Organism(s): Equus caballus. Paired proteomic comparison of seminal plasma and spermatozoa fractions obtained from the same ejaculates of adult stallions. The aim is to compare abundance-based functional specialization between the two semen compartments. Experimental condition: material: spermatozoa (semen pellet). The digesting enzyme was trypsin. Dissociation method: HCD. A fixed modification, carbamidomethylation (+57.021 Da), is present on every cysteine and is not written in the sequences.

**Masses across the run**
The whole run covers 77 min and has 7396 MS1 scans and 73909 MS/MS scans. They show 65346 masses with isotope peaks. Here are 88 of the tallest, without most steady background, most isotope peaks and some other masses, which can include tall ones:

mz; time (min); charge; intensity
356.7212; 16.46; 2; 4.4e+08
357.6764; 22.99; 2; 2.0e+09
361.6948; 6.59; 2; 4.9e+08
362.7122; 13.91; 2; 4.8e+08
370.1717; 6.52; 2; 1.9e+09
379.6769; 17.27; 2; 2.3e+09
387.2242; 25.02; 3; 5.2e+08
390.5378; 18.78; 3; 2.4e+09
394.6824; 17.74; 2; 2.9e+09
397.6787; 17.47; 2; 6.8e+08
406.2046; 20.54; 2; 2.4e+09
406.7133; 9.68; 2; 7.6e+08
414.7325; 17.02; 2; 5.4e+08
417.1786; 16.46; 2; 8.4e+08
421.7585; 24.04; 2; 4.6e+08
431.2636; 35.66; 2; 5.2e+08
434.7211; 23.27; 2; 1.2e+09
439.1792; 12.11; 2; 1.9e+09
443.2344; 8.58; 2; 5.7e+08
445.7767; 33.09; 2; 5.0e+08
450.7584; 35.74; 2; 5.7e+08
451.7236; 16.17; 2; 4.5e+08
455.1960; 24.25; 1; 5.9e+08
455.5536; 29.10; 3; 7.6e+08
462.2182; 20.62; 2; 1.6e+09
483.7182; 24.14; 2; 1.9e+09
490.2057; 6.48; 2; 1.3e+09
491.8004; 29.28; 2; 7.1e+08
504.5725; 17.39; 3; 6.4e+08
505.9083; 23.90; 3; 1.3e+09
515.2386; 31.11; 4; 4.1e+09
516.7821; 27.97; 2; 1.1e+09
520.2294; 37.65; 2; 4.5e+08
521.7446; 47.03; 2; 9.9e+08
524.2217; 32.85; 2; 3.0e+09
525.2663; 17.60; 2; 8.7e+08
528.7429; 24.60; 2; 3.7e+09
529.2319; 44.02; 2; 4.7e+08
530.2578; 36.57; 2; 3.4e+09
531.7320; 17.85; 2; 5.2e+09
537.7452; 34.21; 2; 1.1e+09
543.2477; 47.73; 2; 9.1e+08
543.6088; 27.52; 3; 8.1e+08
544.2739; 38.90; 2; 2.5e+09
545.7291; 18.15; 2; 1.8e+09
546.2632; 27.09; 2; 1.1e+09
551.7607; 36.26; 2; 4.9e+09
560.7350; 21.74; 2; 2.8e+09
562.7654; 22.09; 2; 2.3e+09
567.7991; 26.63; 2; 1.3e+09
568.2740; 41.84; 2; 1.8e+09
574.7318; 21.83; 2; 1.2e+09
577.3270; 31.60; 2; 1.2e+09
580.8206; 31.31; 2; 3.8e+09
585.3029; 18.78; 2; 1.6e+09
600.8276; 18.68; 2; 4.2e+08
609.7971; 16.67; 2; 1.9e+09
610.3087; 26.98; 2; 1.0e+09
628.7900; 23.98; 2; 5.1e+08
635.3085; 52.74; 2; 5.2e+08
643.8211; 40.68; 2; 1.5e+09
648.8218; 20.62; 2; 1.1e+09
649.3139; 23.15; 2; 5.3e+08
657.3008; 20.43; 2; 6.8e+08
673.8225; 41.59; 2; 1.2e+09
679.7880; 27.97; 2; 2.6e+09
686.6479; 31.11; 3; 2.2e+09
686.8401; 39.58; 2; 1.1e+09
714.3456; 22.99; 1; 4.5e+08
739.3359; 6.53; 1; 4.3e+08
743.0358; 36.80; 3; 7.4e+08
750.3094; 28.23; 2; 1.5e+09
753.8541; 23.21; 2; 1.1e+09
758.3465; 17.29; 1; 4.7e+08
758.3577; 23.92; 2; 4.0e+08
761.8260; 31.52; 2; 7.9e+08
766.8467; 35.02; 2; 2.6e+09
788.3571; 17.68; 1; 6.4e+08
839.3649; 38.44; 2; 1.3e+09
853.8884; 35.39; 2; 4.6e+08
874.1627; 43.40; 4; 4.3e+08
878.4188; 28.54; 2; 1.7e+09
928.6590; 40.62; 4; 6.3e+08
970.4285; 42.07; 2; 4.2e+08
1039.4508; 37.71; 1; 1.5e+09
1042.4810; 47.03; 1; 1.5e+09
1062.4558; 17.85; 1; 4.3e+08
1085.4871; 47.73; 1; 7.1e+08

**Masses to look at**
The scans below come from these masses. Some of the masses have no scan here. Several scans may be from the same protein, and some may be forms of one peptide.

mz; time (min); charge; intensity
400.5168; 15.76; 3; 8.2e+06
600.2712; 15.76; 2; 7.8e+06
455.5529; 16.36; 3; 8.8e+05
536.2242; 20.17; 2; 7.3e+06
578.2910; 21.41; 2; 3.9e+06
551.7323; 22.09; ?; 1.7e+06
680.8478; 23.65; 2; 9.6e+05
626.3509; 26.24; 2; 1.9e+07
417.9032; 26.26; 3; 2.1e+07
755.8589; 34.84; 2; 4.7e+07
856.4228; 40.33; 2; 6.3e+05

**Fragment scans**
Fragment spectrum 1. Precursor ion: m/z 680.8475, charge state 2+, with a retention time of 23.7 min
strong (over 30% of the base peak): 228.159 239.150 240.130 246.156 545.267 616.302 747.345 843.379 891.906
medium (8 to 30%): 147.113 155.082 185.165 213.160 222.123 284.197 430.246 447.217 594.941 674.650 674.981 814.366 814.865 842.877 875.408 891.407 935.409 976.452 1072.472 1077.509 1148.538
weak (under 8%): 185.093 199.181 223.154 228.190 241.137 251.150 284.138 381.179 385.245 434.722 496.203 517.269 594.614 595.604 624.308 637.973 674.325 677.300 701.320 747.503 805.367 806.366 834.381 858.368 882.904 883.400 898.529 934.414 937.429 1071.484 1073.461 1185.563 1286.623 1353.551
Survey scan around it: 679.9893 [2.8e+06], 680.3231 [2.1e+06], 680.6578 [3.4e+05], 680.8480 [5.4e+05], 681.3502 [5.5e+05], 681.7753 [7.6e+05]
Identified fragments: 185.17 [a2] | 213.16 [b2] | 246.16 [y2] | 284.20 [b3] | 385.25 [b4] | 545.27 [y5] | 616.30 [y6] | 747.35 [y7] | 875.41 [y8] | 976.45 [y9] | 1077.51 [y10] | 1148.54 [y11]
Suggested sequence: VLATTQMAPSDAR
Probability: 99%
Other possibilities: n/a
From: a variant or close relative of Aminopeptidase (LOC111767504, A0A3Q2KXH2)

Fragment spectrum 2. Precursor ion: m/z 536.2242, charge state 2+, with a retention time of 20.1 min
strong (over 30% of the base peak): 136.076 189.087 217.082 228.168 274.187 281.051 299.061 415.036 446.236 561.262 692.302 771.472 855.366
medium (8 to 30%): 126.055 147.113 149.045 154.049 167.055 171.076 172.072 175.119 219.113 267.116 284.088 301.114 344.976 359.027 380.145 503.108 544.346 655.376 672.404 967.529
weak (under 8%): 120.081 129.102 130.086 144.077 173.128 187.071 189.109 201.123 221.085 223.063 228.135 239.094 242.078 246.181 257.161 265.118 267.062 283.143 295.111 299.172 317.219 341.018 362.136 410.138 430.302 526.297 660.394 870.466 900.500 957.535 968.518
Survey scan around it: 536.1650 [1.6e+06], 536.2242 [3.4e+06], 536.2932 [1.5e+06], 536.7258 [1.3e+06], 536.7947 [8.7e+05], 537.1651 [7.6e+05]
Identified fragments: 136.08 [imm Y] | 175.12 [y1] | 189.09 [a2] | 217.08 [b2] | 257.16 [y2-NH3] | 267.12 [int YM-CO] | 274.19 [y2] | 295.11 [int YM] | 362.14 [b3-H2O] | 380.15 [b3] | 410.14 [int YMD] | 446.24 [y4] | 561.26 [y5] | 692.30 [y6] | 855.37 [y7]
Suggested sequence: SEYMDGDVR
Probability: 99%
Other possibilities: n/a
From: Aminopeptidase (LOC111767504, A0A3Q2KXH2)
Further peaks fit a co-eluting peptide: NGEVQNLAVK (2+), giving 147.11 [y1] | 172.07 [b2] | 246.18 [y2] | 301.11 [b3] | 317.22 [y3] | 430.30 [y4] | 544.35 [y5] | 672.40 [y6] | 771.47 [y7] | 957.54 [y9]

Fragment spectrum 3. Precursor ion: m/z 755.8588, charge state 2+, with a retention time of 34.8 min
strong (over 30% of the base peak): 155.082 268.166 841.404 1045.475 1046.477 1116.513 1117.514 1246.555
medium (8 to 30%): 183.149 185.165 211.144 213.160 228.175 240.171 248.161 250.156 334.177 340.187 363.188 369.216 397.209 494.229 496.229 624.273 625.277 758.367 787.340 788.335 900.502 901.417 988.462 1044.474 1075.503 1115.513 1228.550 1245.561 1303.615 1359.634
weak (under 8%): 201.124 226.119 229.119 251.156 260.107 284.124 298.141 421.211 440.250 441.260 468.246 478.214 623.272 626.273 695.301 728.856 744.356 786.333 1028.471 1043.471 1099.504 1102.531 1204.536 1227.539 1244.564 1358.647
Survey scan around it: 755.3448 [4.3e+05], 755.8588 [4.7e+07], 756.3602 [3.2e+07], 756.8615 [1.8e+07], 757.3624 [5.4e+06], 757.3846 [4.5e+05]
Identified fragments: 155.08 [b2] | 240.17 [a3] | 248.16 [y2] | 250.16 [b3-H2O] | 268.17 [b3] | 340.19 [int PLE] | 363.19 [y3] | 369.22 [a4] | 397.21 [b4] | 421.21 [int GSLY] | 440.25 [a5] | 468.25 [b5] | 494.23 [y4] | 623.27 [y5] | 786.33 [y6] | 1043.47 [y9]
Suggested sequence: GPLEAGSLYEMDTK
Probability: 99%
Other possibilities: n/a
From: Aminopeptidase (LOC111767504, A0A3Q2KXH2)

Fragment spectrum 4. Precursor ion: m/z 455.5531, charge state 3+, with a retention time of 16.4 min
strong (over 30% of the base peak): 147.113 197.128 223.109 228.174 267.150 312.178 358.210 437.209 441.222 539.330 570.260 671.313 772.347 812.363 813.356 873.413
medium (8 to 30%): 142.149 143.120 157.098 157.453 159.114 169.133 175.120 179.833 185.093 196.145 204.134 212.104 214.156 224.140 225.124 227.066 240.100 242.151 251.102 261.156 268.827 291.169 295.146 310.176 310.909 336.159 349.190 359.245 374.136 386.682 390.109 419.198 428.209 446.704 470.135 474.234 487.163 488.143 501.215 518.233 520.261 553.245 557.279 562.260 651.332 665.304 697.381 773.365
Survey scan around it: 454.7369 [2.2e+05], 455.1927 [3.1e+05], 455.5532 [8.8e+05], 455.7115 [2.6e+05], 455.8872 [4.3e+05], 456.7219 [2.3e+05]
Identified fragments: 175.12 [y1] | 214.16 [a2] | 224.14 [b2-H2O] | 225.12 [b2-NH3] | 242.15 [b2] | 312.18 [y2] | 336.16 [y5^2] | 386.68 [y6^2] | 428.21 [y7-H2O^2] | 437.21 [y7^2] | 441.22 [y3] | 474.23 [b4-H2O] | 553.25 [y4-NH3] | 562.26 [y9^2] | 570.26 [y4] | 671.31 [y5] | 873.41 [y7]
Suggested sequence: QLSYTTTEEHR
Probability: 99%
Other possibilities: n/a
From: a variant or close relative of Aminopeptidase (LOC111767504, A0A3Q2KXH2)

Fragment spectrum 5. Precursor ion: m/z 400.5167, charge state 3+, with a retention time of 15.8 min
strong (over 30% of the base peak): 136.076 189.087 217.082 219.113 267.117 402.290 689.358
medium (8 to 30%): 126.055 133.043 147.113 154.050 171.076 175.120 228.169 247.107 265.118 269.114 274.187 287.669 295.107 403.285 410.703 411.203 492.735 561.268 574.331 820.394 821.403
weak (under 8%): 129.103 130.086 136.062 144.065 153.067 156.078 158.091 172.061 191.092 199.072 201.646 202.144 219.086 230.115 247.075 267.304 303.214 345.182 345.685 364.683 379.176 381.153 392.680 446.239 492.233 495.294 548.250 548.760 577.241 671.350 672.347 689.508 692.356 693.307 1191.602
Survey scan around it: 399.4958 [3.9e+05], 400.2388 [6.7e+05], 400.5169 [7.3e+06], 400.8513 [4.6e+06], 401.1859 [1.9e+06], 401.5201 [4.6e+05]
Relative to scan 2, the neutral mass is about 128.09 Da heavier. The peaks in common include that scan's b2. Moved by the same mass: scan 2's y1 to 303.21 (y2 here), y4 to 574.33 (y5 here), y5 to 689.36 (y6 here), y6 to 820.39 (y7 here).
Identified fragments: 129.10 [y1-H2O] | 130.09 [y1-NH3] | 136.08 [imm Y] | 147.11 [y1] | 189.09 [a2] | 199.07 [b2-H2O] | 201.65 [y3^2] | 217.08 [b2] | 247.08 [int MD] | 287.67 [y5^2] | 303.21 [y2] | 345.18 [y6^2] | 410.70 [y7^2] | 492.23 [y8^2] | 574.33 [y5] | 671.35 [y6-H2O] | 689.36 [y6] | 820.39 [y7]
Suggested sequence: SEYMDGDVRK
Probability: 99%
Other possibilities: n/a
From: Aminopeptidase (LOC111767504, A0A3Q2KXH2)

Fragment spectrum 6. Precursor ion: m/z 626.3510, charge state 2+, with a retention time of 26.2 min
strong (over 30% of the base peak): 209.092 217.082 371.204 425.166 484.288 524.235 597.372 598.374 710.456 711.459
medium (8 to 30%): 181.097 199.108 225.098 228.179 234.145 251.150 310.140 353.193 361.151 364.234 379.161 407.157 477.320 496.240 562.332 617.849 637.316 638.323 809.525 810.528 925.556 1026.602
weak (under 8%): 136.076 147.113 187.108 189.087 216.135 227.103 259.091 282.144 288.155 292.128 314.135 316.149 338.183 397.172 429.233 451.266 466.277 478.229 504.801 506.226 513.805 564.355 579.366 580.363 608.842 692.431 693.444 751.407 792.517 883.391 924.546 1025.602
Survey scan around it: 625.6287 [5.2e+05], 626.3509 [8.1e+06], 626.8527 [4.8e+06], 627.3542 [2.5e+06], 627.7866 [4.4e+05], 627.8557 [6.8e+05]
Identified fragments: 147.11 [y1] | 189.09 [int TD-CO] | 199.11 [a2] | 209.09 [b2-H2O] | 216.14 [y2-H2O] | 217.08 [int TD] | 225.10 [int HS] | 227.10 [b2] | 234.15 [y2] | 251.15 [int IH] | 310.14 [b3-H2O] | 314.14 [int PTD] | 316.15 [int TDV] | 338.18 [int IHS] | 353.19 [y3-H2O] | 364.23 [int IIH] | 371.20 [y3] | 425.17 [b4-H2O] | 429.23 [int TDVI] | 451.27 [int IIHS] | 466.28 [y4-H2O] | 477.32 [int IIIH] | 484.29 [y4] | 524.24 [b5-H2O] | 579.37 [y5-H2O] | 597.37 [y5] | 637.32 [b6-H2O] | 710.46 [y6] | 809.53 [y7] | 924.55 [y8] | 1025.60 [y9]
Suggested sequence: EPTDVIIIHSK
Probability: 99%
Other possibilities: n/a
From: Aminopeptidase (LOC111767504, A0A3Q2KXH2)

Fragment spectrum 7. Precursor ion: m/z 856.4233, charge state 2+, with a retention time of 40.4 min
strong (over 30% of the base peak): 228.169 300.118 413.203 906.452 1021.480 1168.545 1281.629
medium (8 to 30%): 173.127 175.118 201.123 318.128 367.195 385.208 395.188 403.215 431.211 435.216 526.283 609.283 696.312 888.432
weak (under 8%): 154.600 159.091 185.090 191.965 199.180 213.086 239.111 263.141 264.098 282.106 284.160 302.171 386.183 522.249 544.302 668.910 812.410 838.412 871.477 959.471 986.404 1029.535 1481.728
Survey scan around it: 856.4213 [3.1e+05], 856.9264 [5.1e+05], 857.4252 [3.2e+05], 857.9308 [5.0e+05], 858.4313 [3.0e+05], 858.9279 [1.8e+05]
Identified fragments: 173.13 [int SL-CO] | 201.12 [int SL] | 213.09 [b2-H2O] | 284.16 [int TSL-H2O] | 300.12 [b3-H2O] | 302.17 [int TSL] | 318.13 [b3] | 385.21 [int PLSS] | 403.22 [a4] | 413.20 [b4-H2O] | 431.21 [b4] | 435.22 [y4] | 522.25 [y5] | 526.28 [b5-H2O] | 544.30 [b5] | 609.28 [y6] | 696.31 [y7] | 888.43 [y9-H2O] | 906.45 [y9] | 1021.48 [y10] | 1168.55 [y11] | 1281.63 [y12] | 1481.73 [y14]
Suggested sequence: ETSLLFDPLSSSSSNK
Probability: 99%
Other possibilities: n/a
From: a variant or close relative of Aminopeptidase (LOC111767504, A0A3Q2KXH2)

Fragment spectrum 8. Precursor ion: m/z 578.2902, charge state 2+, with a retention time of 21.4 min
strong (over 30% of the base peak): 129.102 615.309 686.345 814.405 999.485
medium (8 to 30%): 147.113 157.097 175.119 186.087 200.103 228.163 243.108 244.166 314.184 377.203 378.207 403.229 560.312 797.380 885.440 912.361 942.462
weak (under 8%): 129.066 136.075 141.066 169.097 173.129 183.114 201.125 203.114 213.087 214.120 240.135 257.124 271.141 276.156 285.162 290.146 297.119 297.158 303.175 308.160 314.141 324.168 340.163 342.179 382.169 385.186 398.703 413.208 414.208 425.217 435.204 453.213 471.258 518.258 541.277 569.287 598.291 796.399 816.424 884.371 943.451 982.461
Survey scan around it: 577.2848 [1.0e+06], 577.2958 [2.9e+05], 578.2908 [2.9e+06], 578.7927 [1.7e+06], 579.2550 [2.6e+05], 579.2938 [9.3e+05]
Identified fragments: 129.07 [int GA] | 129.10 [a2] | 157.10 [b2] | 169.10 [int AP] | 175.12 [y1] | 186.09 [int GGA] | 200.10 [int AQ] | 213.09 [int PD] | 214.12 [b3] | 257.12 [int GAQ] | 271.14 [b4] | 290.15 [y2] | 297.16 [int QAP] | 314.18 [a5] | 324.17 [b5-H2O] | 342.18 [b5] | 398.70 [y7-H2O^2] | 403.23 [y3] | 453.21 [b6-NH3] | 518.26 [y4] | 541.28 [b7] | 569.29 [precursor-H2O^2] | 615.31 [y5] | 686.35 [y6] | 796.40 [y7-H2O] | 797.38 [y7-NH3] | 814.41 [y7] | 885.44 [y8] | 942.46 [y9] | 982.46 [y10-NH3] | 999.49 [y10]
Suggested sequence: GVGGAQAPDIDR
Probability: 99%
Other possibilities: n/a
From: Aminopeptidase (LOC111767504, A0A3Q2KXH2)

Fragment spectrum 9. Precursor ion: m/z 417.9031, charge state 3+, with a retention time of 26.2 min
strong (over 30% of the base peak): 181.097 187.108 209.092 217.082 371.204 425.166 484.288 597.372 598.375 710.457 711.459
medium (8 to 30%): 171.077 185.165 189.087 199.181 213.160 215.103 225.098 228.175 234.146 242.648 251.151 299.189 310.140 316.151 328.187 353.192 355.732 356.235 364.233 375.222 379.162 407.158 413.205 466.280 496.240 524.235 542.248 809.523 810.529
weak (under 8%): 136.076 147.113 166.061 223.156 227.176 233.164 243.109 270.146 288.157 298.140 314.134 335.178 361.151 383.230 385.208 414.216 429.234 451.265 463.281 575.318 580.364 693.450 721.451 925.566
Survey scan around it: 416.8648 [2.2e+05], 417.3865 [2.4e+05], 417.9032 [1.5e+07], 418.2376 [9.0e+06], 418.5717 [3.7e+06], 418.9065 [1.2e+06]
The same neutral mass as scan 6, at another charge and at about the same time. Shared peaks include that scan's y1, y2, y3, y4, y5, y6 and y7.
Identified fragments: 147.11 [y1] | 209.09 [b2-H2O] | 234.15 [y2] | 242.65 [y4^2] | 298.14 [int TDV-H2O] | 299.19 [y5^2] | 310.14 [b3-H2O] | 314.13 [int PTD] | 316.15 [int TDV] | 328.19 [int DVI] | 353.19 [y3-H2O] | 355.73 [y6^2] | 364.23 [int IIH] | 371.20 [y3] | 413.21 [int PTDV] | 425.17 [b4-H2O] | 429.23 [int TDVI] | 451.27 [int IIHS] | 466.28 [y4-H2O] | 484.29 [y4] | 524.24 [b5-H2O] | 542.25 [b5] | 597.37 [y5] | 710.46 [y6] | 809.52 [y7]
Suggested sequence: EPTDVIIIHSK
Probability: 99%
Other possibilities: n/a
From: Aminopeptidase (LOC111767504, A0A3Q2KXH2)

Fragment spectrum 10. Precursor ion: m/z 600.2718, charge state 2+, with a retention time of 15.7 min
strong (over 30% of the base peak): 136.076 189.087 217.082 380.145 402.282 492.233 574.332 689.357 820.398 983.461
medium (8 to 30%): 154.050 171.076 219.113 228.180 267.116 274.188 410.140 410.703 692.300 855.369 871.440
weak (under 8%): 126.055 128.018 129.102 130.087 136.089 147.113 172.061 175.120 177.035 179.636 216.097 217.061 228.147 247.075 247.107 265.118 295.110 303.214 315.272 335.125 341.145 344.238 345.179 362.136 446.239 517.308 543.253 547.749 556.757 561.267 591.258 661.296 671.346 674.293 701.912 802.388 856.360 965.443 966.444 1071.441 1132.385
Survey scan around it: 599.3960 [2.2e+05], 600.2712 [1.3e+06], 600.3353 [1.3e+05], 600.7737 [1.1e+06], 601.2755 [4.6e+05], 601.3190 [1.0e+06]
The same neutral mass as scan 5, at another charge and at about the same time. The peaks in common include scan 5's y1, y2, y5, y6, y6^2, y7, y7^2 and y8^2.
Identified fragments: 129.10 [y1-H2O] | 130.09 [y1-NH3] | 136.08 [imm Y] | 147.11 [y1] | 189.09 [a2] | 217.08 [b2] | 247.08 [int MD] | 267.12 [int YM-CO] | 295.11 [int YM] | 303.21 [y2] | 345.18 [y6^2] | 362.14 [b3-H2O] | 380.15 [b3] | 402.28 [y3] | 410.14 [int YMD] | 410.70 [y7^2] | 492.23 [y8^2] | 517.31 [y4] | 547.75 [y9-H2O^2] | 556.76 [y9^2] | 574.33 [y5] | 671.35 [y6-H2O] | 689.36 [y6] | 802.39 [y7-H2O] | 820.40 [y7] | 965.44 [y8-H2O] | 966.44 [y8-NH3] | 983.46 [y8]
Suggested sequence: SEYMDGDVRK
Probability: 99%
Other possibilities: n/a
From: Aminopeptidase (LOC111767504, A0A3Q2KXH2)

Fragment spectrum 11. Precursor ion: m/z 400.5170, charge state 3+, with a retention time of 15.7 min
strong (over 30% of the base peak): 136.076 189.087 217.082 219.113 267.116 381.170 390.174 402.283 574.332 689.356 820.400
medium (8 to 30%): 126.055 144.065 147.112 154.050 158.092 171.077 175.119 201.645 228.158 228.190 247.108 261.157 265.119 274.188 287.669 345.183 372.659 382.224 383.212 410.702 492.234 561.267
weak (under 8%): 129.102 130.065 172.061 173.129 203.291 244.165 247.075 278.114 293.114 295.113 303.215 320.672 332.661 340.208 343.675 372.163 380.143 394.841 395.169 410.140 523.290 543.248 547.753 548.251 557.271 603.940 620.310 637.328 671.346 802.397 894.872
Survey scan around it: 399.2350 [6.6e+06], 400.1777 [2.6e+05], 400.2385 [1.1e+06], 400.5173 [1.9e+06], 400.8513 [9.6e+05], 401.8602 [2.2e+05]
Same neutral mass as scan 10, in a different charge state and at about the same time. The peaks in common include scan 10's y2, y3, y5, y6, y6^2, y7, y7^2 and y8^2.
Identified fragments: 129.10 [y1-H2O] | 136.08 [imm Y] | 147.11 [y1] | 189.09 [a2] | 201.65 [y3^2] | 217.08 [b2] | 247.08 [int MD] | 265.12 [int EY-CO] | 267.12 [int YM-CO] | 287.67 [y5^2] | 293.11 [int EY] | 295.11 [int YM] | 303.22 [y2] | 345.18 [y6^2] | 380.14 [b3] | 394.84 [precursor-NH3^3] | 402.28 [y3] | 410.14 [int YMD] | 410.70 [y7^2] | 492.23 [y8^2] | 547.75 [y9-H2O^2] | 548.25 [y9-H2O^2 isotope] | 574.33 [y5] | 671.35 [y6-H2O] | 689.36 [y6] | 802.40 [y7-H2O] | 820.40 [y7]
Suggested sequence: SEYMDGDVRK
Probability: 99%
Other possibilities: n/a
From: Aminopeptidase (LOC111767504, A0A3Q2KXH2)

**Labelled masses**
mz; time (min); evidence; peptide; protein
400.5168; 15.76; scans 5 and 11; SEYMDGDVRK; Aminopeptidase (A0A3Q2KXH2)
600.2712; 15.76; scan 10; SEYMDGDVRK; Aminopeptidase (A0A3Q2KXH2)
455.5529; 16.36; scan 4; QLSYTTTEEHR; a variant or close relative of Aminopeptidase (A0A3Q2KXH2)
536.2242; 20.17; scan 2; SEYMDGDVR; Aminopeptidase (A0A3Q2KXH2)
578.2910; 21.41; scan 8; GVGGAQAPDIDR; Aminopeptidase (A0A3Q2KXH2)
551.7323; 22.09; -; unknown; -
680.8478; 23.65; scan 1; VLATTQMAPSDAR; a variant or close relative of Aminopeptidase (A0A3Q2KXH2)
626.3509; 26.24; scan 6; EPTDVIIIHSK; Aminopeptidase (A0A3Q2KXH2)
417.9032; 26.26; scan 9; EPTDVIIIHSK; Aminopeptidase (A0A3Q2KXH2)
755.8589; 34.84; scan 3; GPLEAGSLYEMDTK; Aminopeptidase (A0A3Q2KXH2)
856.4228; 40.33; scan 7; ETSLLFDPLSSSSSNK; a variant or close relative of Aminopeptidase (A0A3Q2KXH2)

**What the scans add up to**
- Scans 1, 2, 3, 4, 5, 6, 7, 8, 9, 10 and 11: 8 peptides of Aminopeptidase (LOC111767504, A0A3Q2KXH2) or of its close relatives.